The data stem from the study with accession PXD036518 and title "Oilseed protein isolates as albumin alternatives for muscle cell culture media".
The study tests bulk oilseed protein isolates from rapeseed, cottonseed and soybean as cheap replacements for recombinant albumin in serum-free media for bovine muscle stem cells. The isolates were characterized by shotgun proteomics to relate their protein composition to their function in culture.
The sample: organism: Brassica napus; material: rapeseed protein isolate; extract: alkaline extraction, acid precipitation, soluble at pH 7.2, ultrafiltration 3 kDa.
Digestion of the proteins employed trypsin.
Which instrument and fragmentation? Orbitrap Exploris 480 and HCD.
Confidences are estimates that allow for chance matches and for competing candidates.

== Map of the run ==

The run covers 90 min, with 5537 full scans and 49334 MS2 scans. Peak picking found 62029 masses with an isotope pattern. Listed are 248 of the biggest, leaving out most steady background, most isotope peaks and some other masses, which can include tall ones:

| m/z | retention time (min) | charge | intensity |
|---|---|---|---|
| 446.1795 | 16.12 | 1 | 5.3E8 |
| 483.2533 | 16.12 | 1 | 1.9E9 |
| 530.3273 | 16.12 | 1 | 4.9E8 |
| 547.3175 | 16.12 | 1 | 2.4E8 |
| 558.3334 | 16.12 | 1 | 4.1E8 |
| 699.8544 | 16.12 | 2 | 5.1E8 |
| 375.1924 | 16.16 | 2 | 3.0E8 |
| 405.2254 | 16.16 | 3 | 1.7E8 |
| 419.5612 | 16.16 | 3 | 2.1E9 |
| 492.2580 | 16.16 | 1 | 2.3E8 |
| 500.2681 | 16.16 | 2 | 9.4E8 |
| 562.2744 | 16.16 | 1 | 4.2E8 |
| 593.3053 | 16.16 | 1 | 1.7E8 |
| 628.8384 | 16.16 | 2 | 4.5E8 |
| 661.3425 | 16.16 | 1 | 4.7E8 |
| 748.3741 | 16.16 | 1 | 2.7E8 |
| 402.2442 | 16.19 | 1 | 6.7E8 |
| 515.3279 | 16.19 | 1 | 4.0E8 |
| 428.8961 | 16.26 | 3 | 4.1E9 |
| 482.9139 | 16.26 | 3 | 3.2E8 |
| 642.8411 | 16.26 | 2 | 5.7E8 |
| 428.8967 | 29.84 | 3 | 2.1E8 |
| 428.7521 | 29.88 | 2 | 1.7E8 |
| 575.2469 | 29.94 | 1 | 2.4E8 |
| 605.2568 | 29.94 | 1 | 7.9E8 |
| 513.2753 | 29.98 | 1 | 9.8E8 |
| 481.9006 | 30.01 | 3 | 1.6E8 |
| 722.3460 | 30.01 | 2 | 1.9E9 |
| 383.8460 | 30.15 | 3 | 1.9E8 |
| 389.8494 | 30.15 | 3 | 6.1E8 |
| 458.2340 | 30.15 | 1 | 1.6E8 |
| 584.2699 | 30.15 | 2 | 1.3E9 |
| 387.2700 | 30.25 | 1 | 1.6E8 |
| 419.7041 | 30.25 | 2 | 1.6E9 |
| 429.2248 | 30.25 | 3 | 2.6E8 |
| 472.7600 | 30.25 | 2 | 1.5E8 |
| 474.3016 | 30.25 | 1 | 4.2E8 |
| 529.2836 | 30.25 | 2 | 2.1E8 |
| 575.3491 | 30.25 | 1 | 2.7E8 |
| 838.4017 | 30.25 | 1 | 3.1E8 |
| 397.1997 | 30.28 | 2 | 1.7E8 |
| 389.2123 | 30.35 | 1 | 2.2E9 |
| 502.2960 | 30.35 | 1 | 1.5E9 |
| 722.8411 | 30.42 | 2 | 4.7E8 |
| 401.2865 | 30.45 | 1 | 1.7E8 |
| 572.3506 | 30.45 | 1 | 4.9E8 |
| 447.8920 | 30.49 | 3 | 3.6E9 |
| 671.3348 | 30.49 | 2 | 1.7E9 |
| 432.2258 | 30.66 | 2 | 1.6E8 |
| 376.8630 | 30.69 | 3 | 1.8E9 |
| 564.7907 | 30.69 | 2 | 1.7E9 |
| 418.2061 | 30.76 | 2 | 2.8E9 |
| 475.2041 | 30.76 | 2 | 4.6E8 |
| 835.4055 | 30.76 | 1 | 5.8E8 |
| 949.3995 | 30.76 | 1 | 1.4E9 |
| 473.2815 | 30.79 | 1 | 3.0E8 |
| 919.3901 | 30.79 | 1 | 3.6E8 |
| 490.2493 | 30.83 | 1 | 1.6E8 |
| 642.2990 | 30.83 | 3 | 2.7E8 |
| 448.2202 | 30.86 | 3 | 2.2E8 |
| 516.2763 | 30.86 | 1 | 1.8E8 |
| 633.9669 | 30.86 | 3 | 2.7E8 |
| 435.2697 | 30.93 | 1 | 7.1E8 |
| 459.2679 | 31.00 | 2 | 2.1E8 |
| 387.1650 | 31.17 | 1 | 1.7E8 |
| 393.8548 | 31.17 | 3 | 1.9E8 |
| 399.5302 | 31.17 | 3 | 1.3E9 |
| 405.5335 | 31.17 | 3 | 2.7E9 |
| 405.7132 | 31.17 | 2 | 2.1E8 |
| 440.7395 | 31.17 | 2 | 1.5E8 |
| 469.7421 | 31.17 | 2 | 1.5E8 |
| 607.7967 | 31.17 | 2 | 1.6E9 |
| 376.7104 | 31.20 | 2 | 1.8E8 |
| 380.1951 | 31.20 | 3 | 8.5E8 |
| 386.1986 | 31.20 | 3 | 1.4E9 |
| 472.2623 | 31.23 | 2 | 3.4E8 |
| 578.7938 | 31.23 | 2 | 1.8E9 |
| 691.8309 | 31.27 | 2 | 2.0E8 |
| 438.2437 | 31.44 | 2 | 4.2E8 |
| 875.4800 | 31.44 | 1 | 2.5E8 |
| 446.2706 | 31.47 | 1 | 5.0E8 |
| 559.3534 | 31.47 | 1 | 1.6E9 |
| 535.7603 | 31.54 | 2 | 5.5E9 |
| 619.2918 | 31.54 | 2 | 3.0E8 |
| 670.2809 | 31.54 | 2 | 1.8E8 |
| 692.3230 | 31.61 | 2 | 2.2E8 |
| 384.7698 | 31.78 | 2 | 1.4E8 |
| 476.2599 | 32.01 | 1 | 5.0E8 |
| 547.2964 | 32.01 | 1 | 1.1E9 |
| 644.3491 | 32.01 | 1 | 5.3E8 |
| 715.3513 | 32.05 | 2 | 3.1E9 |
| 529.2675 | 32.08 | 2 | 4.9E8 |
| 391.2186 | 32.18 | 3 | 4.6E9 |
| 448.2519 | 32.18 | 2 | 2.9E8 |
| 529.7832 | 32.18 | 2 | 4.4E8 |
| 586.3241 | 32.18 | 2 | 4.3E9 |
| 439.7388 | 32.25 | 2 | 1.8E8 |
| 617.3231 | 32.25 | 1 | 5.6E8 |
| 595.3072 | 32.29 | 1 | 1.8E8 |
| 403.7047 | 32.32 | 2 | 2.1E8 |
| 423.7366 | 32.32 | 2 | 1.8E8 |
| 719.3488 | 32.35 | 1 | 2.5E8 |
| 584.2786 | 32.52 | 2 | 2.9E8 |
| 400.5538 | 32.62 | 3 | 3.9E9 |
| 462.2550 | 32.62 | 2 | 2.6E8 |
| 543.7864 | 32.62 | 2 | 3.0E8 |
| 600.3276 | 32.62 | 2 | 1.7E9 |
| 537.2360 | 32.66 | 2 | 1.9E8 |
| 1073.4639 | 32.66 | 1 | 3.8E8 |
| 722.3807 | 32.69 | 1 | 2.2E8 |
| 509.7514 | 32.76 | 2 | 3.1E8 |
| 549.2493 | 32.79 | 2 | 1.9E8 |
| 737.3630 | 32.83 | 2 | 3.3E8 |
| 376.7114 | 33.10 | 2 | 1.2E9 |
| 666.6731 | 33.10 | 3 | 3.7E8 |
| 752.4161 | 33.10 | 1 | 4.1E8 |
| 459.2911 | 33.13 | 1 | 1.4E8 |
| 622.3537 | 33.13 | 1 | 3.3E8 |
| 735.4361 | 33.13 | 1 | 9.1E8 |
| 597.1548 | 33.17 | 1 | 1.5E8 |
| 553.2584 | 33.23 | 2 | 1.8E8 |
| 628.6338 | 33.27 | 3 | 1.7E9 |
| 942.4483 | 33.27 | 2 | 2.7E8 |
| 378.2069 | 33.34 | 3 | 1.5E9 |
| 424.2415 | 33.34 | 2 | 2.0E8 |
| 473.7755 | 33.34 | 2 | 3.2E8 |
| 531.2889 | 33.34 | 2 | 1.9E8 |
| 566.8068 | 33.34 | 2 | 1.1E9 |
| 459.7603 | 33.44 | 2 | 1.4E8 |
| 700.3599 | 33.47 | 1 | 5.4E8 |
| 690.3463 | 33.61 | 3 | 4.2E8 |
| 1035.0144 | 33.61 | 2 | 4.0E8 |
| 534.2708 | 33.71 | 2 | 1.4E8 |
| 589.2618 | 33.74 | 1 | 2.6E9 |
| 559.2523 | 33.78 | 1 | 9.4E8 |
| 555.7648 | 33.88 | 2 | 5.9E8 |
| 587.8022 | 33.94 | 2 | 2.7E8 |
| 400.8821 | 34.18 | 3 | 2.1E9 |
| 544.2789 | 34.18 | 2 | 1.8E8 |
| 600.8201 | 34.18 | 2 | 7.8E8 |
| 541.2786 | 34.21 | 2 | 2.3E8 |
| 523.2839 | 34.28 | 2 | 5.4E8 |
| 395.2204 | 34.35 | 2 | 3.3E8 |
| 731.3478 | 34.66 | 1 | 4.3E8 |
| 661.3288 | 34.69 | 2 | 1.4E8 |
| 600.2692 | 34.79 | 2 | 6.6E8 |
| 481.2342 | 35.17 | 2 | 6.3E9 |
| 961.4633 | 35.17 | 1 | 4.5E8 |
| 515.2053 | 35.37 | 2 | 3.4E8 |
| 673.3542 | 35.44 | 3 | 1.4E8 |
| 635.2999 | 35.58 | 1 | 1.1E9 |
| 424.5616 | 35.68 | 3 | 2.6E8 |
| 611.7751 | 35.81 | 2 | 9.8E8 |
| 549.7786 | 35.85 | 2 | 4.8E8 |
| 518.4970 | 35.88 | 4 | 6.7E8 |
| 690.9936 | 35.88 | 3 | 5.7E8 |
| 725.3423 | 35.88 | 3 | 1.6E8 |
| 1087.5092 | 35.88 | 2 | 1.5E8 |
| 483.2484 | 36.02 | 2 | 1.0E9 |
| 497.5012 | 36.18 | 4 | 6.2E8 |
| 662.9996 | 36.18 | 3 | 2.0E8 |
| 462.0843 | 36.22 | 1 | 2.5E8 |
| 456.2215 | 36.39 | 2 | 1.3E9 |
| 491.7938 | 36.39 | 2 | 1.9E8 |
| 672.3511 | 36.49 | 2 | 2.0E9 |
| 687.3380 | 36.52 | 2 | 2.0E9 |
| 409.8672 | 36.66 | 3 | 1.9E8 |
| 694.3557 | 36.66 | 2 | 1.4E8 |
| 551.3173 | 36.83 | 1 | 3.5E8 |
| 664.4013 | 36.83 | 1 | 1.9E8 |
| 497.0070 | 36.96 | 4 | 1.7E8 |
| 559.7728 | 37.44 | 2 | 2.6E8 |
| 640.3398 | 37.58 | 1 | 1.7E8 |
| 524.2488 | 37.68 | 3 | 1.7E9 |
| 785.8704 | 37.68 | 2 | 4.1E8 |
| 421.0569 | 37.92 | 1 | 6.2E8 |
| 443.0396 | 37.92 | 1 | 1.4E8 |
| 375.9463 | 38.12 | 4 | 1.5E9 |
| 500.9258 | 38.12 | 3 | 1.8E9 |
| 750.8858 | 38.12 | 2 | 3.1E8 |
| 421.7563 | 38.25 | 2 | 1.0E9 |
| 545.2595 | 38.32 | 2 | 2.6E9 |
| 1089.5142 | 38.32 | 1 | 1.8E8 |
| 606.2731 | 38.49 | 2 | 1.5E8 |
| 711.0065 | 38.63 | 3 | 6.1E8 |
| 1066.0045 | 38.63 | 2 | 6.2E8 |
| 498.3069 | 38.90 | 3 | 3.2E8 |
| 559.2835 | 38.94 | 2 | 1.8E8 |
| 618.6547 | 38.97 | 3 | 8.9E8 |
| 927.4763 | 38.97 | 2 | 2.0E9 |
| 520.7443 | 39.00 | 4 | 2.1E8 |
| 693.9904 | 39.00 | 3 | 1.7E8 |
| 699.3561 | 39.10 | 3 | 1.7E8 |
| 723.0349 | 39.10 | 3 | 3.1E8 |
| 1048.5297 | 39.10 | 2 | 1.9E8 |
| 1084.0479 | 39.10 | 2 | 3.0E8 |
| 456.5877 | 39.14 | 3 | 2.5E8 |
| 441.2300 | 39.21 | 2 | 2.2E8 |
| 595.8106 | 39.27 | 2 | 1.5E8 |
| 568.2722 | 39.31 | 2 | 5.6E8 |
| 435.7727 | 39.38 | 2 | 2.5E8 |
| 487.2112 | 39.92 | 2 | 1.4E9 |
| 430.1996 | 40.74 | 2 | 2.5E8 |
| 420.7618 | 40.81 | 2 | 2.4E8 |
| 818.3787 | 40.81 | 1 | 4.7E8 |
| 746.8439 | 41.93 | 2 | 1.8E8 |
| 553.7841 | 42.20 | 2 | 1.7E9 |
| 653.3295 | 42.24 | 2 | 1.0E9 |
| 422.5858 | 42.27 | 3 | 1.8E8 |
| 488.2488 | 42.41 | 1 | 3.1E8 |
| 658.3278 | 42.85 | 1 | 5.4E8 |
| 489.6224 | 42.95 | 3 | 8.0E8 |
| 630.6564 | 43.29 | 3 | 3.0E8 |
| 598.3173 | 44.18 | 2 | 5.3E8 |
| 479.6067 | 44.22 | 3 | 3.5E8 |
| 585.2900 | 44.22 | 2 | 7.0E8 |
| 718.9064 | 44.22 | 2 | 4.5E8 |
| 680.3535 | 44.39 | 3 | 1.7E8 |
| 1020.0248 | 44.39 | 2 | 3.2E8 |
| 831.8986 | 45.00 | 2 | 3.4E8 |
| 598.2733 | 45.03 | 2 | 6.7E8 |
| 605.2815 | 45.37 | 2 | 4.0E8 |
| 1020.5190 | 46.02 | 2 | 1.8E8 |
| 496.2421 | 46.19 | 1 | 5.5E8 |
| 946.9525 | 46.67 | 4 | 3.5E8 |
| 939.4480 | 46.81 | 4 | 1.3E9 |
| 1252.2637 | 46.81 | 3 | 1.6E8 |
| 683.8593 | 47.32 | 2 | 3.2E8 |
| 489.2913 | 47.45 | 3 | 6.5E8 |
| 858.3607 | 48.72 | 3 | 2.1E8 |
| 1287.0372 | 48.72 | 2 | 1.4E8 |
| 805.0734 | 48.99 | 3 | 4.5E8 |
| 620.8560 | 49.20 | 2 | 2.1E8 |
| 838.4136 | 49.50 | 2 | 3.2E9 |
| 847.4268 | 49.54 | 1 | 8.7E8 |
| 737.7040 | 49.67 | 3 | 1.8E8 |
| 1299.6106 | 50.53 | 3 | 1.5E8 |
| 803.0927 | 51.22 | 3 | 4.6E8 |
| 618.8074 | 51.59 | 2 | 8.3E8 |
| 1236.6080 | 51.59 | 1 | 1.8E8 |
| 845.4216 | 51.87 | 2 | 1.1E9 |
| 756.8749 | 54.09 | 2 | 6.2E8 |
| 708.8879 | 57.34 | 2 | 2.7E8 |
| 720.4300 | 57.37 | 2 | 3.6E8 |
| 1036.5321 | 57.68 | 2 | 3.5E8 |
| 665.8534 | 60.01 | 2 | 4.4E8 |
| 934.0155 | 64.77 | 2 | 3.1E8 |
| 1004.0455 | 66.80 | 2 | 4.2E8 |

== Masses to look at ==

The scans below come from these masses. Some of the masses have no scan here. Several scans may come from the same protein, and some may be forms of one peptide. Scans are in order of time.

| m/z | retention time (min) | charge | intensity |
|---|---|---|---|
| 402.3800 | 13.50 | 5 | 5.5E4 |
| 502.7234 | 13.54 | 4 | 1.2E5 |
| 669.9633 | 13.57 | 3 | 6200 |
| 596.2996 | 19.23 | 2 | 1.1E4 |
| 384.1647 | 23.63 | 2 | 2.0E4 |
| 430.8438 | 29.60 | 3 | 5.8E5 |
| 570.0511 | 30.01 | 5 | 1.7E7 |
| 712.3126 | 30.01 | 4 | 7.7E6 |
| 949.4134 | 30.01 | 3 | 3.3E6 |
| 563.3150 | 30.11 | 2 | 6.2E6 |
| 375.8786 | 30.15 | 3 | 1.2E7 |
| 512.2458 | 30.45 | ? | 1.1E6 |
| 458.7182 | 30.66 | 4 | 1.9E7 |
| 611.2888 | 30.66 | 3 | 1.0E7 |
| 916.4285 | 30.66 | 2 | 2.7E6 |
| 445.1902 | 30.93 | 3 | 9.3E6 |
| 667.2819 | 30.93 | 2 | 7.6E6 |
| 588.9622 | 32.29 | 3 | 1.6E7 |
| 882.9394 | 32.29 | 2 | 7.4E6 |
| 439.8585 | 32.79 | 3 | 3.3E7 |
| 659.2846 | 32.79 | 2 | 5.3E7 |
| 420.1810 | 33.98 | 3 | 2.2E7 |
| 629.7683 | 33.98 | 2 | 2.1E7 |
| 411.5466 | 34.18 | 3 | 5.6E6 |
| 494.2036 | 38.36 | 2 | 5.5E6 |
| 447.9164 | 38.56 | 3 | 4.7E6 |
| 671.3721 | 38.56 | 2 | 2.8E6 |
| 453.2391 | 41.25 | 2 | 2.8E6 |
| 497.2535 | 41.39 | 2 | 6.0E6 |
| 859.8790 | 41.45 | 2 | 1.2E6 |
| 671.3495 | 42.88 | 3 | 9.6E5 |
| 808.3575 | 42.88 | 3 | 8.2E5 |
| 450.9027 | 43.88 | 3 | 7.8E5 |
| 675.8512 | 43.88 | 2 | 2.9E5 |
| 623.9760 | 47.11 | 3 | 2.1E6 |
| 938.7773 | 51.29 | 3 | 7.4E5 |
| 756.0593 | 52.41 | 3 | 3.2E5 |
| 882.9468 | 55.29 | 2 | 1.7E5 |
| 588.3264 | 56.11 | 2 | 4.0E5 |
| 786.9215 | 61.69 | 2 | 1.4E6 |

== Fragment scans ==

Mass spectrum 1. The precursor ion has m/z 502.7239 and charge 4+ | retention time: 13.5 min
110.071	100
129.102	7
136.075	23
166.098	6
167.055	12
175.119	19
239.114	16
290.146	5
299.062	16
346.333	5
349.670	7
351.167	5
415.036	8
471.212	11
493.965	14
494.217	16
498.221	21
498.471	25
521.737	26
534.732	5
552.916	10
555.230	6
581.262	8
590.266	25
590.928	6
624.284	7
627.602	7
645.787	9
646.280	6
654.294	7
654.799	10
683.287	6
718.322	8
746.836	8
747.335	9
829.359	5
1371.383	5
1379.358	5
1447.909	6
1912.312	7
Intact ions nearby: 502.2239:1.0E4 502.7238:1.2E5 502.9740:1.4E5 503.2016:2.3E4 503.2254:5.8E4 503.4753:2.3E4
Assignments:
y1	175.119
y2	290.146
y5++	349.670
y8++	471.212
y9++	521.737
y10++	590.266
y11++	654.294
y12++	718.322
y13++	746.836
y13+++	498.221
b2	239.114
b8	829.359
y10-H2O++	581.262
y11-NH3++	645.787
b6-H2O	555.230
b7-H2O	683.287
precursor-NH3++++	498.471
imm H	110.071
imm Y	136.075
y11++ M+1	654.799
y13++ M+1	747.335
Peptide call: HTGGYGQQHTGGEHDRDR (confidence 0.99)
From: Oleosin Bn-III (P29110)

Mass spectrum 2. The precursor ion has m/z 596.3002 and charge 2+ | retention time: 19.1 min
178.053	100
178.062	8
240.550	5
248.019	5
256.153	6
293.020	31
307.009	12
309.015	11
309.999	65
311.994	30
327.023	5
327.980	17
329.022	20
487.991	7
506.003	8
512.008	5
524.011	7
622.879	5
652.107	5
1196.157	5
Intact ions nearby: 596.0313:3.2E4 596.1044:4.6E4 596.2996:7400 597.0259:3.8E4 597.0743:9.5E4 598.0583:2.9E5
Assignments: nothing assigned
Peptide call: unidentified

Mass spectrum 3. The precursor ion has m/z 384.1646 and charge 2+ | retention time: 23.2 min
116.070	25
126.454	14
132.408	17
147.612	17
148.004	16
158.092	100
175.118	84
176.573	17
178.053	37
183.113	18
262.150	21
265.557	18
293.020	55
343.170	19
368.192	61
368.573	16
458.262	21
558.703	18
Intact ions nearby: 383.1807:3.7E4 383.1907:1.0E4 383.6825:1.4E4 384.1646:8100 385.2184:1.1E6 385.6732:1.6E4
Assignments: nothing assigned
Peptide call: unidentified

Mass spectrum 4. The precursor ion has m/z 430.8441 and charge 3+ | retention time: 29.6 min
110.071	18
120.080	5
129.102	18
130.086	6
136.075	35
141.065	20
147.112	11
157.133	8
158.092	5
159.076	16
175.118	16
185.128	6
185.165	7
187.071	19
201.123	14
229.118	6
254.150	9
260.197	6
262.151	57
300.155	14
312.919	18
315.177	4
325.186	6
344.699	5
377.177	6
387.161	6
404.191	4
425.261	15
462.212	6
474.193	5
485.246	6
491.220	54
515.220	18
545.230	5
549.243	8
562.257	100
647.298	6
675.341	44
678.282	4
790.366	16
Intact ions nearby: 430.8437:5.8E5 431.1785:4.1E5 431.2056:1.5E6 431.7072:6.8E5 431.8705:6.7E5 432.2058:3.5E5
Assignments:
y1	175.118
b3	387.161
b4	515.220
b5	678.282
y1-NH3	158.092
y3-CH4SO	315.177
y4-CH4SO	462.212
y5-CH4SO	549.243
imm Y	136.075
Peptide call: DRDQYSM[+15.9949]M[+15.9949]GR (confidence 0.90)
From: Oleosin Bn-III (P29110)
Likely co-fragmented peptide: ADLANDSR, 2+, precursor 431.21. Ions: b2 187.071, y2 262.151, b3 300.155, y3 377.177, y4 491.220, y5 562.257, y6 675.341, y7 790.366

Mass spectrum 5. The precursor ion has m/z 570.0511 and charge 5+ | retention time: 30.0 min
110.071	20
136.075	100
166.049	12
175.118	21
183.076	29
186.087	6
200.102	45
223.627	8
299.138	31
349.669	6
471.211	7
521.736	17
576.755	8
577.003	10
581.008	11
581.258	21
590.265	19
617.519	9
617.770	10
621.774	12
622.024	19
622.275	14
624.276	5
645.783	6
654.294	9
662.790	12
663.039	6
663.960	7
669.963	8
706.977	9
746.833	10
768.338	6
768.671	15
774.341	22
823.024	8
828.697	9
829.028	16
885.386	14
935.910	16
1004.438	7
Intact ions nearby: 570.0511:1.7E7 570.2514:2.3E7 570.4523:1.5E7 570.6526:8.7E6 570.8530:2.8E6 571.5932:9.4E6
Relative to scan 1, this peptide measures about 838.35 Da heavier. The peaks in common include scan 1's y1, y5++, y8++, y9++, y10++, y11++ and y13++.
Assignments:
y1	175.118
y3++	223.627
y5++	349.669
y8++	471.211
y9++	521.736
y10++	590.265
y11++	654.294
y13++	746.833
y16++	885.386
y17++	935.910
y17+++	624.276
y18++	1004.438
y18+++	669.963
y21+++	774.341
y22+++	828.697
b2	200.102
y10-H2O++	581.258
y11-NH3++	645.783
b2-NH3	183.076
internal-GQ	186.087
imm H	110.071
imm Y	136.075
y22+++ M+1	829.028
Peptide call: AQYYGQQHTGGYGQQHTGGEHDRDR (confidence 0.99)
From: Oleosin Bn-III (P29110)

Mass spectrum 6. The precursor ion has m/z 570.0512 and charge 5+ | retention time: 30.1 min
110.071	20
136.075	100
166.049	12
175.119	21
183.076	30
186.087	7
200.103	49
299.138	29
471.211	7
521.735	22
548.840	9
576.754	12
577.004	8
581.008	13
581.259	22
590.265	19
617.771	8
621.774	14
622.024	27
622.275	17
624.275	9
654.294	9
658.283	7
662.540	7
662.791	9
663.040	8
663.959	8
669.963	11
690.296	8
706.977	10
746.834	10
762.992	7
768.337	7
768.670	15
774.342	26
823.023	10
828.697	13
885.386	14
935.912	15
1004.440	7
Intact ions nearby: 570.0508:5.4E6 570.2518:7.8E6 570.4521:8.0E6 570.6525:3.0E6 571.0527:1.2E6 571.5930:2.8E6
The same precursor as scan 5 and at about the same time. Shared peaks include that scan's y13++, y16++, y17++, y17+++, y18++, y18+++, y21+++ and y22+++.
Assignments:
y1	175.119
y8++	471.211
y9++	521.735
y10++	590.265
y11++	654.294
y13++	746.834
y16++	885.386
y17++	935.912
y17+++	624.275
y18++	1004.440
y18+++	669.963
y21+++	774.342
y22+++	828.697
b2	200.103
y10-H2O++	581.259
b2-NH3	183.076
internal-GQ	186.087
imm H	110.071
imm Y	136.075
Peptide call: AQYYGQQHTGGYGQQHTGGEHDRDR (confidence 0.99)
From: Oleosin Bn-III (P29110)

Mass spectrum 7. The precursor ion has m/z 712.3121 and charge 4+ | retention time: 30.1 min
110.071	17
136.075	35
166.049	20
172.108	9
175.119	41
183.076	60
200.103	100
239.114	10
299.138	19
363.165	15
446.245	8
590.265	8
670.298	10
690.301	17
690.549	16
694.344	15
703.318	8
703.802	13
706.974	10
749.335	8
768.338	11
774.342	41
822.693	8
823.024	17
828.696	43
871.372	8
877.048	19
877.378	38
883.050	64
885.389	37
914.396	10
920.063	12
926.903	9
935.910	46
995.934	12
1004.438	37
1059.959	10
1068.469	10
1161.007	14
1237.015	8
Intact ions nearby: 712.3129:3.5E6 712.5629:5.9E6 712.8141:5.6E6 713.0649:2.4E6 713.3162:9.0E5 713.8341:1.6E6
Same neutral mass as scan 5, in a different charge state and at about the same time. Shared peaks include scan 5's b2, y1, y10++, y16++, y17++, y18++, y21+++ and y22+++.
Assignments:
y1	175.119
y3	446.245
y10++	590.265
y16++	885.389
y17++	935.910
y18++	1004.438
y19++	1068.469
y21++	1161.007
y21+++	774.342
y22+++	828.696
y23+++	883.050
b2	200.103
b3	363.165
y17-H2O++	926.903
y18-NH3++	995.934
y19-NH3++	1059.959
b2-NH3	183.076
a2	172.108
internal-HT	239.114
imm H	110.071
imm Y	136.075
Peptide call: AQYYGQQHTGGYGQQHTGGEHDRDR (confidence 0.90)
From: Oleosin Bn-III (P29110)

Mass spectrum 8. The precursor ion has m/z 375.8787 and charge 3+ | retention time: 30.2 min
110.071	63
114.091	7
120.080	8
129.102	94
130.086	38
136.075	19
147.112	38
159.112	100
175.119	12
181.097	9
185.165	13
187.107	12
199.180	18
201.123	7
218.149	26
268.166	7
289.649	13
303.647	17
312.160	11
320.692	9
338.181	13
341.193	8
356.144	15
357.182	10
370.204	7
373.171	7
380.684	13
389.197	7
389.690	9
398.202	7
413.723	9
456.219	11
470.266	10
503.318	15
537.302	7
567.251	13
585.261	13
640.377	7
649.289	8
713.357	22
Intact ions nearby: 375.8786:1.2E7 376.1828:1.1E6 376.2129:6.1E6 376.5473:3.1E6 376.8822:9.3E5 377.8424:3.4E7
Assignments:
y1	147.112
y2	218.149
y5	503.318
y6	640.377
y6++	320.692
b3	373.171
b5++	312.160
b7++	398.202
y1-H2O	129.102
y1-NH3	130.086
y2-NH3	201.123
b3-NH3	356.144
b5-NH3++	303.647
b7-H2O++	389.197
b7-NH3++	389.690
precursor-NH3+++	370.204
imm H	110.071
Peptide call: KEDLHATIAK (confidence 0.95)
From: Thioredoxin H-type 2 (THL-2, Q39362)
Likely co-fragmented peptide: SVLLKEDGHK, 3+, precursor 375.88. Ions: b2 187.107, y3 341.193, y4 456.219, y5 585.261, y6 713.357

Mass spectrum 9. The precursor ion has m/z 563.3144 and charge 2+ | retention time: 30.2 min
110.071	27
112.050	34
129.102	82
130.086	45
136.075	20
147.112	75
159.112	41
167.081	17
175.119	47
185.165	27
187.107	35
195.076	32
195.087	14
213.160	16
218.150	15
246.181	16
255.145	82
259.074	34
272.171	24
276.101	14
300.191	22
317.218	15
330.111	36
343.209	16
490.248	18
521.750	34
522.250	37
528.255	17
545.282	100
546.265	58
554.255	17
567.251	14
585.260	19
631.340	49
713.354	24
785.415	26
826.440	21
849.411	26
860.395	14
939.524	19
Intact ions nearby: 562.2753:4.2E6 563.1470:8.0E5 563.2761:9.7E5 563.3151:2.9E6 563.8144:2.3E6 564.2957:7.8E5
Assignments:
y1	147.112
y5	585.260
y6	713.354
y7	826.440
y8	939.524
b2	187.107
b3	300.191
y1-H2O	129.102
y1-NH3	130.086
y5-H2O	567.251
a2	159.112
imm H	110.071
Peptide call: SVLLKEDGHK (confidence 0.90)
From: Jacalin-type lectin domain-containing protein (HID58_002894, A0ABQ8ENJ6)

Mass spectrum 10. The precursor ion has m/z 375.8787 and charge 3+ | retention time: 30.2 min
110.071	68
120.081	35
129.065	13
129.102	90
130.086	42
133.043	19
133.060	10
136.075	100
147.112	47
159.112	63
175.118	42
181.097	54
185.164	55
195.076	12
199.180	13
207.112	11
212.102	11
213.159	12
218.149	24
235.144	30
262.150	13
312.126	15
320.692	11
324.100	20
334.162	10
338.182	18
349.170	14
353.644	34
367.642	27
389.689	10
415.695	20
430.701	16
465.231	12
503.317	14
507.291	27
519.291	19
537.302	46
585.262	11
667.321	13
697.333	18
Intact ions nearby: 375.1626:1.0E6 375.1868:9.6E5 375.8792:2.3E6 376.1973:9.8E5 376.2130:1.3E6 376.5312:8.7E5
The same precursor as scan 8 and at about the same time. Shared peaks include that scan's y1, y2, y5 and y6++.
Assignments:
y1	147.112
y2	218.149
y5	503.317
y6++	320.692
y1-H2O	129.102
y1-NH3	130.086
b7-NH3++	389.689
imm H	110.071
Peptide call: KEDLHATIAK (confidence 0.90)
From: Thioredoxin H-type 2 (THL-2, Q39362)

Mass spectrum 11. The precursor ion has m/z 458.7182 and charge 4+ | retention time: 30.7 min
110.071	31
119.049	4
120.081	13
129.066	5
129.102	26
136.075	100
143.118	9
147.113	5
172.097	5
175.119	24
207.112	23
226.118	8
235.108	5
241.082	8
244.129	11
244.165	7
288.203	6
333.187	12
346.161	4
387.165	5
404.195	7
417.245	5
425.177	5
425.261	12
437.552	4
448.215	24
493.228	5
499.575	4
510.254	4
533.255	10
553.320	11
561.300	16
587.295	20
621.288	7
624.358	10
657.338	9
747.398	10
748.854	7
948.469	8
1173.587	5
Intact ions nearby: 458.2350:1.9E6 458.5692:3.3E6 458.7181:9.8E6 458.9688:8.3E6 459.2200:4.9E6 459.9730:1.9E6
Assignments:
y1	175.119
y3	333.187
y4	448.215
y5	561.300
y9	948.469
y11	1173.587
y11++	587.295
y12+++	437.552
y14++	748.854
y14+++	499.575
y15+++	533.255
b2	235.108
a2	207.112
internal-PQ	226.118
internal-DK	244.129
internal-TGEH	425.177
imm H	110.071
imm Y	136.075
Peptide call: YATGEHPQGSDKLDSAR (confidence 0.99)
From: Oleosin Bn-III (P29110)

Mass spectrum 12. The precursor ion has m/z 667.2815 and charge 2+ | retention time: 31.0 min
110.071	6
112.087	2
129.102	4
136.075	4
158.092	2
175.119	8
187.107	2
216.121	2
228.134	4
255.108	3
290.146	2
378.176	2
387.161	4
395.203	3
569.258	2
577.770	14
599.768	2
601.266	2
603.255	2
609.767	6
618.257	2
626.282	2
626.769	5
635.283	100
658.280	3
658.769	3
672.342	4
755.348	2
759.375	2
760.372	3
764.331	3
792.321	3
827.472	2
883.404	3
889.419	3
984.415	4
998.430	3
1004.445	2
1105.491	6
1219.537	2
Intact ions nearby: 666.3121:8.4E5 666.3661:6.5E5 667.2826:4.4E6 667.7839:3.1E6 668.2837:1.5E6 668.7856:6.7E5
Assignments:
y1	175.119
y3	395.203
y9++	609.767
b3	387.161
b6	792.321
y1-NH3	158.092
y3-NH3	378.176
y6-CH4SO	755.348
y7-CH4SO	883.404
y8-CH4SO	998.430
y9-CH4SO++	577.770
b2-NH3	255.108
a6	764.331
precursor-CH4SO++	635.283
precursor-H2O++	658.280
precursor-NH3++	658.769
imm R-NH3	112.087
imm Y	136.075
Peptide call: DRDQYNM[+15.9949]YGR (confidence 0.99)
From: Oleosin Bn-III (P29110)

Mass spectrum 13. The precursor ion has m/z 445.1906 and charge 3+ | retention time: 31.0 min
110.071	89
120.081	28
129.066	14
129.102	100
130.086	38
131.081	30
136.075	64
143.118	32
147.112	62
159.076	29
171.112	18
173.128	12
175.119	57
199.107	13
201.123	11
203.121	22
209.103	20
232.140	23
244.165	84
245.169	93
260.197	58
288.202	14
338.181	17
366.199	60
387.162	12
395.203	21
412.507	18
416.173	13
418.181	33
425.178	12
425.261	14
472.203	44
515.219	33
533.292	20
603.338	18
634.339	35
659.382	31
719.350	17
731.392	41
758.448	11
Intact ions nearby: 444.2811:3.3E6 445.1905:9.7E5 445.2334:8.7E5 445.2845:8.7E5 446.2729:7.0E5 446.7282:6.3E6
The same neutral mass as scan 12, at another charge and at about the same time. The peaks in common include that scan's b3, y1 and y3.
Assignments:
y1	175.119
y2	232.140
y3	395.203
b3	387.162
b4	515.219
imm Y	136.075
Peptide call: DRDQYNM[+15.9949]YGR (confidence 0.99)
From: Oleosin Bn-III (P29110)

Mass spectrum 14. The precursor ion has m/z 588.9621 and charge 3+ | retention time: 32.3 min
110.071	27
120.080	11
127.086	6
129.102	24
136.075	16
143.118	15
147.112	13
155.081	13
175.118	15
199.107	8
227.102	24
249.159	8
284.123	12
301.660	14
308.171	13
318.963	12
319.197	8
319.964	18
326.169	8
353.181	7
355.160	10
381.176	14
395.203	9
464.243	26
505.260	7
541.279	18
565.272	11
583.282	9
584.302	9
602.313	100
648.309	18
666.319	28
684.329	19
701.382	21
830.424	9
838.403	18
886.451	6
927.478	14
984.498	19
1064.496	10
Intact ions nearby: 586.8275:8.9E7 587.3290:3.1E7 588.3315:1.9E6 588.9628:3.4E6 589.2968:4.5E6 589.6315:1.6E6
Assignments:
y1	147.112
y3	319.197
y5	505.260
y6	602.313
y6++	301.660
y7	701.382
y8	830.424
y9	927.478
y9++	464.243
y10	984.498
y11++	541.279
b3	308.171
b4	395.203
b6	583.282
b7	684.329
b9	838.403
b11	1064.496
y1-H2O	129.102
y6-H2O	584.302
b6-H2O	565.272
b7-H2O	666.319
a2	143.118
internal-PG-CO	127.086
internal-PG	155.081
internal-TP	199.107
internal-PE	227.102
internal-GPE	284.123
internal-PEV	326.169
internal-TPGP	353.181
internal-PGEA	355.160
internal-PGPE	381.176
imm H	110.071
Peptide call: AVHSSTTPGPEVPGEATK (confidence 0.99)
From: hypothetical protein (BnaA04g28940D, A0A078JRP6)

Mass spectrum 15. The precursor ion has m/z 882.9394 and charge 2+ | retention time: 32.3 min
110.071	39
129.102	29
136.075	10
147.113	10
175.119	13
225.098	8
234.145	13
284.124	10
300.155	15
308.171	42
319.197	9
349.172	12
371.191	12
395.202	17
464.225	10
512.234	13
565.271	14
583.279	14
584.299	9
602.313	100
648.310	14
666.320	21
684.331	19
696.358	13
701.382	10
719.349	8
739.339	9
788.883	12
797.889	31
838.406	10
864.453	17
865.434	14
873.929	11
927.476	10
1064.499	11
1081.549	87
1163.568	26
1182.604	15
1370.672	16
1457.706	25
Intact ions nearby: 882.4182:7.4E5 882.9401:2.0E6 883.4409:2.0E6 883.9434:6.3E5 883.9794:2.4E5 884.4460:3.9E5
Same neutral mass as scan 14, in a different charge state and at about the same time. Recurring here: scan 14's b7, b9, b11, y1, y3, y6, y7 and y9.
Assignments:
y1	147.113
y3	319.197
y6	602.313
y7	701.382
y9	927.476
y11	1081.549
y12	1182.604
y14	1370.672
y15	1457.706
y16++	797.889
b3	308.171
b4	395.202
b6	583.279
b7	684.331
b9	838.406
b11	1064.499
b12	1163.568
y1-H2O	129.102
y6-H2O	584.299
y16-H2O++	788.883
b5-H2O	464.225
b6-H2O	565.271
b7-H2O	666.320
precursor-H2O++	873.929
internal-HS	225.098
internal-GPE	284.124
internal-TTP	300.155
imm H	110.071
Peptide call: AVHSSTTPGPEVPGEATK (confidence 0.99)
From: hypothetical protein (BnaA04g28940D, A0A078JRP6)

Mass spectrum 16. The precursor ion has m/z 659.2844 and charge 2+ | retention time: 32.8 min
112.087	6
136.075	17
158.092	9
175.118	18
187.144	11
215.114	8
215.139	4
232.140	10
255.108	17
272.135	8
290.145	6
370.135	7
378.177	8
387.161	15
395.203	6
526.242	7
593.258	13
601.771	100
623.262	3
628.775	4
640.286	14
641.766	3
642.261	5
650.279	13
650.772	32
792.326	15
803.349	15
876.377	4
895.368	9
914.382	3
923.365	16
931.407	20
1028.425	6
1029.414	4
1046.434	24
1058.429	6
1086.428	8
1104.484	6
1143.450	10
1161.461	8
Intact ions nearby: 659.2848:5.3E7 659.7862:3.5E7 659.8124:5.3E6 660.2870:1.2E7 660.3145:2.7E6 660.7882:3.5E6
Against scan 12, this peptide measures about 15.99 Da lighter. The peaks in common include that scan's b3, b6, y1 and y3. Moved by the same mass, divided by the ion's charge: that scan's y9++ to 601.771.
Assignments:
y1	175.118
y2	232.140
y3	395.203
y4	526.242
y5	640.286
y6	803.349
y7	931.407
y8	1046.434
y9++	601.771
b2	272.135
b3	387.161
b6	792.326
b7	923.365
b8	1086.428
b9	1143.450
y1-NH3	158.092
y2-NH3	215.114
y3-NH3	378.177
y5-NH3	623.262
y7-NH3	914.382
y8-H2O	1028.425
y8-NH3	1029.414
y9-NH3++	593.258
b2-NH3	255.108
b3-NH3	370.135
a7	895.368
a8	1058.429
precursor-H2O++	650.279
precursor-NH3++	650.772
imm R-NH3	112.087
imm Y	136.075
Peptide call: DRDQYNMYGR (confidence 0.99)
From: Oleosin Bn-III (P29110)

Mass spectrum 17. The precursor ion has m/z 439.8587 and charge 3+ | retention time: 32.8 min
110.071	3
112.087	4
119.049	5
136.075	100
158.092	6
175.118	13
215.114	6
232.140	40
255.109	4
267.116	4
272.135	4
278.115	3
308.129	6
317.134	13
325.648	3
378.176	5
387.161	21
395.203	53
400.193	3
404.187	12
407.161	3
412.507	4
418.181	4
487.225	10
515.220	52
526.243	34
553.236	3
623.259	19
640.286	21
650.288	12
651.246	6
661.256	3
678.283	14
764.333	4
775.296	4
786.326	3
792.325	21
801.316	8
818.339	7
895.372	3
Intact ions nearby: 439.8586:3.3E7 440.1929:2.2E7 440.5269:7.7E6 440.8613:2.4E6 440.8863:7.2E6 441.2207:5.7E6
Same neutral mass as scan 16, in a different charge state and at about the same time. Recurring here: that scan's b2, b3, b6, y1, y2, y3, y4 and y5.
Assignments:
y1	175.118
y2	232.140
y3	395.203
y4	526.243
y5	640.286
b2	272.135
b3	387.161
b4	515.220
b5	678.283
b6	792.325
y1-NH3	158.092
y2-NH3	215.114
y3-NH3	378.176
y5-NH3	623.259
y6-NH3	786.326
b2-NH3	255.109
b5-NH3	661.256
b6-NH3	775.296
a4	487.225
a5	650.288
a6	764.333
internal-YN	278.115
internal-RDQ	400.193
imm R-NH3	112.087
imm Y	136.075
Peptide call: DRDQYNMYGR (confidence 0.99)
From: Oleosin Bn-III (P29110)

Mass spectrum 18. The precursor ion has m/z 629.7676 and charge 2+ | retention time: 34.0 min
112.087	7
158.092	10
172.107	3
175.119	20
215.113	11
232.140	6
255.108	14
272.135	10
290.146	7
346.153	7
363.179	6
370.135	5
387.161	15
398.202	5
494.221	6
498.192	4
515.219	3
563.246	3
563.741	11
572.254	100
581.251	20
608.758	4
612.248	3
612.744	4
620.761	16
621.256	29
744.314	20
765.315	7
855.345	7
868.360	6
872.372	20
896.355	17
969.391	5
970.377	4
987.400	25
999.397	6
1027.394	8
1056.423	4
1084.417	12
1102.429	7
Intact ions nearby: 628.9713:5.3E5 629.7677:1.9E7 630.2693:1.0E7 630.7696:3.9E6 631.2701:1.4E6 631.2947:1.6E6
Relative to scan 4, the neutral mass is about 31.99 Da lighter. Shared peaks include scan 4's b3, b4 and y1.
Assignments:
y1	175.119
y2	232.140
y3	363.179
y4	494.221
y5	581.251
y6	744.314
y7	872.372
y8	987.400
y9++	572.254
b2	272.135
b3	387.161
b4	515.219
b6	765.315
b7	896.355
b8	1027.394
b9	1084.417
y1-NH3	158.092
y2-NH3	215.113
y3-NH3	346.153
y5-H2O	563.246
y7-NH3	855.345
y8-H2O	969.391
y8-NH3	970.377
y9-NH3++	563.741
b2-NH3	255.108
b3-NH3	370.135
b4-NH3	498.192
a7	868.360
a8	999.397
a9	1056.423
precursor-H2O++	620.761
precursor-NH3++	621.256
imm R-NH3	112.087
Peptide call: DRDQYSMMGR (confidence 0.99)
From: Oleosin Bn-III (P29110)

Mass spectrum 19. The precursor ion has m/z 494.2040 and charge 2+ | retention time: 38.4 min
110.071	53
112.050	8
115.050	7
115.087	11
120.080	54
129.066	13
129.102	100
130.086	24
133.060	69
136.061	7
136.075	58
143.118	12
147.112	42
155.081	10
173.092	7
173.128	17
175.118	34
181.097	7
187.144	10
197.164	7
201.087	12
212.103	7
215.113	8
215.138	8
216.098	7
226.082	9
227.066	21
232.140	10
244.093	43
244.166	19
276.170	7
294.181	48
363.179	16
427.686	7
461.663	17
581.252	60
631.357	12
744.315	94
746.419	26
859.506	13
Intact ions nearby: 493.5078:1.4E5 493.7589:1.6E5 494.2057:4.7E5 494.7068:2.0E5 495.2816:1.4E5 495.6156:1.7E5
Against scan 18, the neutral mass is about 271.13 Da lighter. The peaks in common include that scan's y1, y2, y3, y5 and y6. Moved by the same mass: scan 18's b4 to 244.093 (b2 here).
Assignments:
y1	175.118
y2	232.140
y3	363.179
y5	581.252
y6	744.315
b2	244.093
y2-NH3	215.113
y7-H2O++	427.686
b2-H2O	226.082
b2-NH3	227.066
a2	216.098
imm Y	136.075
Peptide call: DQYSMMGR (confidence 0.90)
From: Oleosin Bn-III (P29110)

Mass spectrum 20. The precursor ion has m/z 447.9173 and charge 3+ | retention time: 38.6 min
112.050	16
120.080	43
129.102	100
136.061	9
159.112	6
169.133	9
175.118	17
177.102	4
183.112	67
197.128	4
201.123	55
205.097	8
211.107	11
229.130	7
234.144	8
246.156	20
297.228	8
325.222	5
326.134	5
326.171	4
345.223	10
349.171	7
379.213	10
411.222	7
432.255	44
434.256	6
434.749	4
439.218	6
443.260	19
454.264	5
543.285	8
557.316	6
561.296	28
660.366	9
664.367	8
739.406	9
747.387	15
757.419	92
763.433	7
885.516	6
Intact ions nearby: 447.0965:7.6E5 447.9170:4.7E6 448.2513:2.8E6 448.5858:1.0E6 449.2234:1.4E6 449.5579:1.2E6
Assignments:
y1	175.118
y2	246.156
y3	345.223
y4	432.255
y5	561.296
y6	660.366
y7	757.419
y7++	379.213
y8	885.516
y8++	443.260
y10++	557.316
y2-NH3	229.130
y5-H2O	543.285
y7-H2O	739.406
y8-H2O++	434.256
y8-NH3++	434.749
b2-H2O	211.107
b3-H2O	326.134
b4-H2O	439.218
b6-H2O	664.367
b7-H2O	763.433
a2	201.123
internal-PV-CO	169.133
internal-PV	197.128
internal-KPV	325.222
internal-PVE	326.171
internal-DIKP	454.264
Peptide call: EVDIKPVESVAR (confidence 0.99)
From: hypothetical protein (BnaA04g28940D, A0A078JRP6)

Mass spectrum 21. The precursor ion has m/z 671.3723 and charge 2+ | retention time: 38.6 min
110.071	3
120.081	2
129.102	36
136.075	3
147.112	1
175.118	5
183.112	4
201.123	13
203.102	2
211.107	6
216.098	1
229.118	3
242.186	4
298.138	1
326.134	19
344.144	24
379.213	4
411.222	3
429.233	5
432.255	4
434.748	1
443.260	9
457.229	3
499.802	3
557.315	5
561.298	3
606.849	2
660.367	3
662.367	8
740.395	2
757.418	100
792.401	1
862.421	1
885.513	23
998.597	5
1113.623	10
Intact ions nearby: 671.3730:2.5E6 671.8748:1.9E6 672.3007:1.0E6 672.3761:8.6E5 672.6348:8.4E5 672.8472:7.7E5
The same neutral mass as scan 20, at another charge and at about the same time. Shared peaks include scan 20's y4, y5, y6, y7, y7++, y8, y8++ and y10++.
Assignments:
y1	175.118
y4	432.255
y5	561.298
y6	660.367
y7	757.418
y7++	379.213
y8	885.513
y8++	443.260
y9	998.597
y9++	499.802
y10	1113.623
y10++	557.315
y11++	606.849
b2	229.118
b3	344.144
b4	457.229
y7-NH3	740.395
y8-NH3++	434.748
b2-H2O	211.107
b3-H2O	326.134
a2	201.123
a4	429.233
precursor-H2O++	662.367
internal-IK	242.186
Peptide call: EVDIKPVESVAR (confidence 0.99)
From: hypothetical protein (BnaA04g28940D, A0A078JRP6)

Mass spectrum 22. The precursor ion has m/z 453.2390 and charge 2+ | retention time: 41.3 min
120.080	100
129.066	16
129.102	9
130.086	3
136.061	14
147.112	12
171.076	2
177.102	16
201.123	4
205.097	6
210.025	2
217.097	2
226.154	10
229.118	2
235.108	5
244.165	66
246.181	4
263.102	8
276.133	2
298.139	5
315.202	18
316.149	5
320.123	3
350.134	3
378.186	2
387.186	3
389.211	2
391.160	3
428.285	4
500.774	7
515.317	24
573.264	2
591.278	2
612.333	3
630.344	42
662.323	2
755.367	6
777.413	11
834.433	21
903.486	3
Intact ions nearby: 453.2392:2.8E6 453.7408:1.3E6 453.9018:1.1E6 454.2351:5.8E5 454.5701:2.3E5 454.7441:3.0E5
Assignments:
y1	147.112
y2	244.165
y3	315.202
y4	428.285
y5	515.317
y6	630.344
y7	777.413
y7++	389.211
y8	834.433
b2	129.066
b3	276.133
b4	391.160
b6	591.278
y1-H2O	129.102
y1-NH3	130.086
y2-H2O	226.154
y6-H2O	612.333
b6-H2O	573.264
internal-GF-CO	177.102
internal-SL	201.123
internal-GF	205.097
internal-FD-CO	235.108
internal-FD	263.102
internal-DSL-H2O	298.139
internal-DSL	316.149
internal-GFD	320.123
internal-FDS	350.134
internal-DSLA	387.186
imm F	120.080
Peptide call: AGFDSLAPK (confidence 0.99)
From: hypothetical protein (DARMORV10_A01P01670.1, A0A816XGG3)

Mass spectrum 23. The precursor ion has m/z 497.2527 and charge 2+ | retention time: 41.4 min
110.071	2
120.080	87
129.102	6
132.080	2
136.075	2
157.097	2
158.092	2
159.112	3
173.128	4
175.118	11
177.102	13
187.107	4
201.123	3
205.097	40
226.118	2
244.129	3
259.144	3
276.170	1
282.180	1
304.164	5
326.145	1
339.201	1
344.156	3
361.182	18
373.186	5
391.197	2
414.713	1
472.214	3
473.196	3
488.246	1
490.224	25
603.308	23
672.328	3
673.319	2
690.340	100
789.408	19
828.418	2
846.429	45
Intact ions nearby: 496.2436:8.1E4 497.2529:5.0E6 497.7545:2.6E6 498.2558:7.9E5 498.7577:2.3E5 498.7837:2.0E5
Assignments:
y1	175.118
y3	361.182
y4	490.224
y5	603.308
y7	789.408
y8	846.429
b2	205.097
b3	304.164
b4	391.197
b7	690.340
y1-NH3	158.092
y3-NH3	344.156
y4-H2O	472.214
y4-NH3	473.196
y6-NH3	673.319
y8-H2O	828.418
y8-H2O++	414.713
b4-H2O	373.186
b7-H2O	672.328
a2	177.102
a3	276.170
precursor-H2O++	488.246
internal-GV-CO	129.102
internal-GV	157.097
internal-VS-CO	159.112
internal-SI-CO	173.128
internal-VS	187.107
internal-SI	201.123
internal-GVS-H2O	226.118
internal-GVS	244.129
imm F	120.080
Peptide call: FGVSIEGER (confidence 0.99)
From: hypothetical protein (BnaA04g28940D, A0A078JRP6)

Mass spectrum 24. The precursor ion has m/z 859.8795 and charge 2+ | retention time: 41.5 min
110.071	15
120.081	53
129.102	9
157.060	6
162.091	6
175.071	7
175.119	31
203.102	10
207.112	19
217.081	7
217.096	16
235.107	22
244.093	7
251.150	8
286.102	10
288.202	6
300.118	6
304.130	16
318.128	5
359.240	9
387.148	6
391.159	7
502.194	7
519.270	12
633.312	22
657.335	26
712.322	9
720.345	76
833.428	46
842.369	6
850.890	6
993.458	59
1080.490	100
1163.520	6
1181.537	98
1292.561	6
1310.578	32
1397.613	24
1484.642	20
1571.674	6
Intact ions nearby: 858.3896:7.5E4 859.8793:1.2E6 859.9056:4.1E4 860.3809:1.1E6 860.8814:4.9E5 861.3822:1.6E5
Assignments:
y1	175.119
y2	288.202
y3	359.240
y4	519.270
y5	633.312
y6	720.345
y7	833.428
y8	993.458
y9	1080.490
y10	1181.537
y11	1310.578
y12	1397.613
y13	1484.642
y14	1571.674
b2	235.107
y10-H2O	1163.520
y11-H2O	1292.561
b2-H2O	217.096
b3-H2O	304.130
b4-H2O	391.159
a2	207.112
internal-SS-H2O	157.060
internal-SS	175.071
internal-SE	217.081
internal-SET-H2O	300.118
internal-SET	318.128
imm F	120.081
Peptide call: FSSSETSC[+57.0215]LSNC[+57.0215]ALR (confidence 0.99)
From: Mitochondrial import inner membrane translocase subunit (HID58_051649, A0ABQ8A9N1)

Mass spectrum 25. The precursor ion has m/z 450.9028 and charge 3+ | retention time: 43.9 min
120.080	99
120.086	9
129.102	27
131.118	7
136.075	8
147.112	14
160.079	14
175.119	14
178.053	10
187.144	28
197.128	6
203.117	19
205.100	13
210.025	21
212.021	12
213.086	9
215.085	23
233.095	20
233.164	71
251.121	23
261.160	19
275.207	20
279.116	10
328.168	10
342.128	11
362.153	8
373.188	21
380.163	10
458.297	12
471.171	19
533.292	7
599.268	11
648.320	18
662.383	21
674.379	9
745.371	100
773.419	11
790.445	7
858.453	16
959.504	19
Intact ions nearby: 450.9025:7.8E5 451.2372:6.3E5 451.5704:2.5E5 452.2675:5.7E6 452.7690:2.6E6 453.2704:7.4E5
Assignments:
y1	147.112
y2	275.207
y4	533.292
y5	648.320
y6	745.371
y6++	373.188
y7	858.453
y8	959.504
b2	261.160
y1-H2O	129.102
a2	233.164
internal-MT-CO	205.100
internal-PD	213.086
internal-MT-H2O	215.085
internal-MT	233.095
internal-FM-CO	251.121
internal-FM	279.116
internal-PDE	342.128
internal-FMT-H2O	362.153
internal-FMT	380.163
internal-PDEE	471.171
internal-PDEEK	599.268
imm F	120.080
Peptide call: LFMTLPDEEKK (confidence 0.99)
From: hypothetical protein (BnaA04g28940D, A0A078JRP6)

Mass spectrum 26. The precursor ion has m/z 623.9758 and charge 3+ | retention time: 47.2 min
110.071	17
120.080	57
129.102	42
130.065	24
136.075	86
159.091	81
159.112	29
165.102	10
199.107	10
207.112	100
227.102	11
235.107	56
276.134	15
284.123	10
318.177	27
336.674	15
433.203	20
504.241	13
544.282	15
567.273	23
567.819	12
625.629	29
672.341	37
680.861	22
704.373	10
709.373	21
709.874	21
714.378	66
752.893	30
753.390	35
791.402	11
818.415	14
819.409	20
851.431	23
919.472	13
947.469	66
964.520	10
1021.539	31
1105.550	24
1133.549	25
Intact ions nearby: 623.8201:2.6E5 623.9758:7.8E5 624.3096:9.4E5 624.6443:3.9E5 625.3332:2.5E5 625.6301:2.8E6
Assignments:
y4	318.177
y5	433.203
y6	504.241
y8	714.378
y9	851.431
y10	964.520
y11	1021.539
y12++	567.819
y14++	680.861
y15++	709.373
y16++	752.893
y17++	818.415
b2	235.107
y1-H2O	129.102
a2	207.112
internal-PE-CO	199.107
internal-PE	227.102
internal-GPE	284.123
imm H	110.071
imm Y	136.075
y15++ M+1	709.874
y16++ M+1	753.390
Peptide call: AYMSGPELGIHPLAN[+0.9840]GGGK (confidence 0.99)
From: hypothetical protein (BnaA04g28940D, A0A078JRP6)

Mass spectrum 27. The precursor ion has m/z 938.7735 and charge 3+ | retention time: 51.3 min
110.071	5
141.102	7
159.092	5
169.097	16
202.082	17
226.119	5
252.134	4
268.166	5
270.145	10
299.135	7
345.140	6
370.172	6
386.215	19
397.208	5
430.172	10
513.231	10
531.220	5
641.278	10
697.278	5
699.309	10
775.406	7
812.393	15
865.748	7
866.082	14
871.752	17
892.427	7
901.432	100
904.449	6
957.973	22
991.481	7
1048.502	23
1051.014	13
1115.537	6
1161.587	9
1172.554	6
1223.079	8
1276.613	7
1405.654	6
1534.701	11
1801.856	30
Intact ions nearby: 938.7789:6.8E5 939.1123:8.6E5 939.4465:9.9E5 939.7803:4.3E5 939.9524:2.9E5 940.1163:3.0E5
Assignments:
y3	386.215
y7	775.406
y8	904.449
y9	991.481
y10	1048.502
y11	1161.587
y12	1276.613
y13	1405.654
y14	1534.701
y17	1801.856
y17++	901.432
y18++	957.973
y19++	1051.014
y20++	1115.537
y21++	1172.554
y22++	1223.079
y24+++	871.752
b2	202.082
b3	299.135
b4	370.172
y17-H2O++	892.427
b7-NH3	697.278
internal-PA-CO	141.102
internal-PA	169.097
internal-PAT-H2O	252.134
internal-PAV	268.166
internal-PAT	270.145
internal-TNE	345.140
internal-PAVE	397.208
internal-NEW	430.172
internal-PATNE	513.231
internal-TNEW	531.220
internal-PAVEED	641.278
internal-PATNEW	699.309
imm W	159.092
Peptide call: SNPATNEWIPAVEEDLGSESSSKPNR (confidence 0.99)
From: hypothetical protein (DARMORV10_A01P01670.1, A0A816XGG3)

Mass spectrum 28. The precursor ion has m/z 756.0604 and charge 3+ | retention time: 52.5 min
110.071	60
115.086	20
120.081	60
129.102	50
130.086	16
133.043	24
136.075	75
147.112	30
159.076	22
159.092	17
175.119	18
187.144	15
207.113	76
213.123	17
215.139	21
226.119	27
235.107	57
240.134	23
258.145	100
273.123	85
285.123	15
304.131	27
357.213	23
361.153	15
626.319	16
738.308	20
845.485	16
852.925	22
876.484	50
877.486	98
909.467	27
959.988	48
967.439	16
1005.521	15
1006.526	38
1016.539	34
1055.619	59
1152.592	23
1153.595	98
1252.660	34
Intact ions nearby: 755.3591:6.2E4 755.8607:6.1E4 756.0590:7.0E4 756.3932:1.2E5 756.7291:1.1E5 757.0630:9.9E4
Assignments:
y1	147.112
y5	626.319
y8	967.439
y14++	852.925
y15++	909.467
y16++	959.988
y17++	1016.539
b2	235.107
y1-H2O	129.102
y1-NH3	130.086
a2	207.113
imm Y	136.075
Peptide call: AYLTLEELRPLPEDTNTYK (confidence 0.90)
From: Prefoldin subunit 1 (HID58_009480, A0ABQ8DUG0)

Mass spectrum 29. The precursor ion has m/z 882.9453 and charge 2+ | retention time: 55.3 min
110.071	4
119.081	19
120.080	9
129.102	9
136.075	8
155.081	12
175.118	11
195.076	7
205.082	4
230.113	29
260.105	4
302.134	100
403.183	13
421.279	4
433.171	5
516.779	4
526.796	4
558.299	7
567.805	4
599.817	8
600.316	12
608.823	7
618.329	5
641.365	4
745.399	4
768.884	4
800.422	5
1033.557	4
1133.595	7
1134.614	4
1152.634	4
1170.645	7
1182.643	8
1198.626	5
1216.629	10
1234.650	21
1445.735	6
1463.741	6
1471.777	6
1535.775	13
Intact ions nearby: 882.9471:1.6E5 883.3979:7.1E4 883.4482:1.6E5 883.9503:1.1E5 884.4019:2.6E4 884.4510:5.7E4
Assignments: nothing assigned
Peptide call: unknown

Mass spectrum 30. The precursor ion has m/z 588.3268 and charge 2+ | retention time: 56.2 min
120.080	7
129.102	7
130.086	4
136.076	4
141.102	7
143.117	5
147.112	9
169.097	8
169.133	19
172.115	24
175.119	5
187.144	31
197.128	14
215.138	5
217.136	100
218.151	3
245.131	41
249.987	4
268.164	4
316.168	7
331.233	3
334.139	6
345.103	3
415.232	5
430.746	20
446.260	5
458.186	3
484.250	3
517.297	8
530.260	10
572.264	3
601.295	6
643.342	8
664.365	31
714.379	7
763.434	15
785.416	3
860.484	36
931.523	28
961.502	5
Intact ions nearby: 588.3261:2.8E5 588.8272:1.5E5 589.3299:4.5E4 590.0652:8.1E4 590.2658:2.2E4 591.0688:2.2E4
Assignments:
y1	147.112
y2	218.151
y3	331.233
y4	446.260
y5	517.297
y6	664.365
y7	763.434
y8	860.484
y8++	430.746
y9	931.523
b2	245.131
b3	316.168
y1-H2O	129.102
y1-NH3	130.086
a2	217.136
internal-AP-CO	141.102
internal-AP	169.097
internal-PV-CO	169.133
internal-PV	197.128
internal-APV	268.164
internal-FAD	334.139
internal-APVF	415.232
internal-PVFAD	530.260
internal-PVFADL	643.342
imm F	120.080
Peptide call: MIAPVFADLAK (confidence 0.99)
From: Thioredoxin H-type 2 (THL-2, Q39362)

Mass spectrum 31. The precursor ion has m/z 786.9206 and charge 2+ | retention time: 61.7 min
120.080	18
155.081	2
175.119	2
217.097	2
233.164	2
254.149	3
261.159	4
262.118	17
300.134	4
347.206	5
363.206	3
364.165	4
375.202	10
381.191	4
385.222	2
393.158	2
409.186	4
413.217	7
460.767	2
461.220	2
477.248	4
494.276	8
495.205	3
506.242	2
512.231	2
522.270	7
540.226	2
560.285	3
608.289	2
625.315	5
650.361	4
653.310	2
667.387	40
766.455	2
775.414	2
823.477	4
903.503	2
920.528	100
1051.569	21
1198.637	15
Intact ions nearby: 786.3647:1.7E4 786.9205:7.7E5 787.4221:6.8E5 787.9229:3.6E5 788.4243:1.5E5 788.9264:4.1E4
Assignments:
y1	175.119
y6	667.387
y7	766.455
y8	823.477
y9	920.528
y9++	460.767
y10	1051.569
y11	1198.637
b3	262.118
b4	375.202
b5	522.270
b6	653.310
y6-NH3	650.361
y9-NH3	903.503
a4	347.206
a5	494.276
a6	625.315
internal-PG	155.081
internal-FL-CO	233.164
internal-PGV	254.149
internal-FL	261.159
imm F	120.080
Peptide call: GGFLFMPGVPGPIQR (confidence 0.99)
From: hypothetical protein (BnaA04g28940D, A0A078JRP6)

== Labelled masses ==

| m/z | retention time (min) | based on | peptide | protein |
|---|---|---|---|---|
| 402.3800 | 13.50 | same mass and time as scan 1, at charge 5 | HTGGYGQQHTGGEHDRDR | Oleosin Bn-III (P29110) |
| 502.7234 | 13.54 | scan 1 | HTGGYGQQHTGGEHDRDR | Oleosin Bn-III (P29110) |
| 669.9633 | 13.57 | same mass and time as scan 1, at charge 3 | HTGGYGQQHTGGEHDRDR | Oleosin Bn-III (P29110) |
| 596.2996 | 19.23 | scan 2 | unlabelled | - |
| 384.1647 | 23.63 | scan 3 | unlabelled | - |
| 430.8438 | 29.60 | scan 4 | DRDQYSM[+15.9949]M[+15.9949]GR | Oleosin Bn-III (P29110) |
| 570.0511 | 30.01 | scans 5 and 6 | AQYYGQQHTGGYGQQHTGGEHDRDR | Oleosin Bn-III (P29110) |
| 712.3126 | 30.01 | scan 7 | AQYYGQQHTGGYGQQHTGGEHDRDR | Oleosin Bn-III (P29110) |
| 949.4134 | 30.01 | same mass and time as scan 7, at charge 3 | AQYYGQQHTGGYGQQHTGGEHDRDR | Oleosin Bn-III (P29110) |
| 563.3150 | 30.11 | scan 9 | SVLLKEDGHK | Jacalin-type lectin domain-containing protein (A0ABQ8ENJ6) |
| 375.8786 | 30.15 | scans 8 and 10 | KEDLHATIAK | THL-2 |
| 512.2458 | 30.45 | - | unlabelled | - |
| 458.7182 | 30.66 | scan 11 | YATGEHPQGSDKLDSAR | Oleosin Bn-III (P29110) |
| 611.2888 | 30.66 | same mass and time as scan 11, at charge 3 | YATGEHPQGSDKLDSAR | Oleosin Bn-III (P29110) |
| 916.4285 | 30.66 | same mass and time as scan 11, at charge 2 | YATGEHPQGSDKLDSAR | Oleosin Bn-III (P29110) |
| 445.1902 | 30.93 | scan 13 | DRDQYNM[+15.9949]YGR | Oleosin Bn-III (P29110) |
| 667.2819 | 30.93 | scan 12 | DRDQYNM[+15.9949]YGR | Oleosin Bn-III (P29110) |
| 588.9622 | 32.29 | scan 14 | AVHSSTTPGPEVPGEATK | hypothetical protein (A0A078JRP6) |
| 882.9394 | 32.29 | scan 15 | AVHSSTTPGPEVPGEATK | hypothetical protein (A0A078JRP6) |
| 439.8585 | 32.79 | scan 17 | DRDQYNMYGR | Oleosin Bn-III (P29110) |
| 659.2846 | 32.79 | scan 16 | DRDQYNMYGR | Oleosin Bn-III (P29110) |
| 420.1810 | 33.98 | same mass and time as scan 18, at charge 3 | DRDQYSMMGR | Oleosin Bn-III (P29110) |
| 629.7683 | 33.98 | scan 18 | DRDQYSMMGR | Oleosin Bn-III (P29110) |
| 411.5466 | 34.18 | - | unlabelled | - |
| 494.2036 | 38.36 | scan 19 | DQYSMMGR | Oleosin Bn-III (P29110) |
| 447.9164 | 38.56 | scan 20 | EVDIKPVESVAR | hypothetical protein (A0A078JRP6) |
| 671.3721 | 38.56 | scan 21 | EVDIKPVESVAR | hypothetical protein (A0A078JRP6) |
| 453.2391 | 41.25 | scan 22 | AGFDSLAPK | hypothetical protein (A0A816XGG3) |
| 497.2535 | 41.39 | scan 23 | FGVSIEGER | hypothetical protein (A0A078JRP6) |
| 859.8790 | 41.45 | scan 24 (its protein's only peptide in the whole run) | FSSSETSC[+57.0215]LSNC[+57.0215]ALR | Mitochondrial import inner membrane translocase subunit (A0ABQ8A9N1) (rests on one peptide) |
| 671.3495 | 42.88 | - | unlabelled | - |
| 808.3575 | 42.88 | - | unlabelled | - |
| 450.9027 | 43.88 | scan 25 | LFMTLPDEEKK | hypothetical protein (A0A078JRP6) |
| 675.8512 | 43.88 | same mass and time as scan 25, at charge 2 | LFMTLPDEEKK | hypothetical protein (A0A078JRP6) |
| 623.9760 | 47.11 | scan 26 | AYMSGPELGIHPLAN[+0.9840]GGGK | hypothetical protein (A0A078JRP6) |
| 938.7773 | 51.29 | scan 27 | SNPATNEWIPAVEEDLGSESSSKPNR | hypothetical protein (A0A816XGG3) |
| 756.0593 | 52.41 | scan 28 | AYLTLEELRPLPEDTNTYK | Prefoldin subunit 1 (A0ABQ8DUG0) |
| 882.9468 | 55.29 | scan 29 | unlabelled | - |
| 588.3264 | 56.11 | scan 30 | MIAPVFADLAK | THL-2 |
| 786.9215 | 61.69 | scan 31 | GGFLFMPGVPGPIQR | hypothetical protein (A0A078JRP6) |

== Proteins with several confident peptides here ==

- Scans 1, 4, 5, 6, 7, 11, 12, 13, 16, 17, 18 and 19: 6 peptides of Oleosin Bn-III (P29110). These scans cover residues 30-49, 133-149 and 163-187 of its 195 residues.
- Scans 8, 10 and 30: 2 peptides of Thioredoxin H-type 2 (THL-2, Q39362). These scans cover residues 45-55 and 103-112 of its 119 residues.
- Scans 14, 15, 20, 21, 23, 25, 26 and 31: 6 peptides of hypothetical protein (BnaA04g28940D, A0A078JRP6). These scans cover residues 4-21, 100-110, 121-135, 189-197, 201-219 and 227-238 of its 241 residues.
- Scans 22 and 27: 2 peptides of hypothetical protein (DARMORV10_A01P01670.1, A0A816XGG3). These scans cover residues 122-130 and 238-263 of its 267 residues.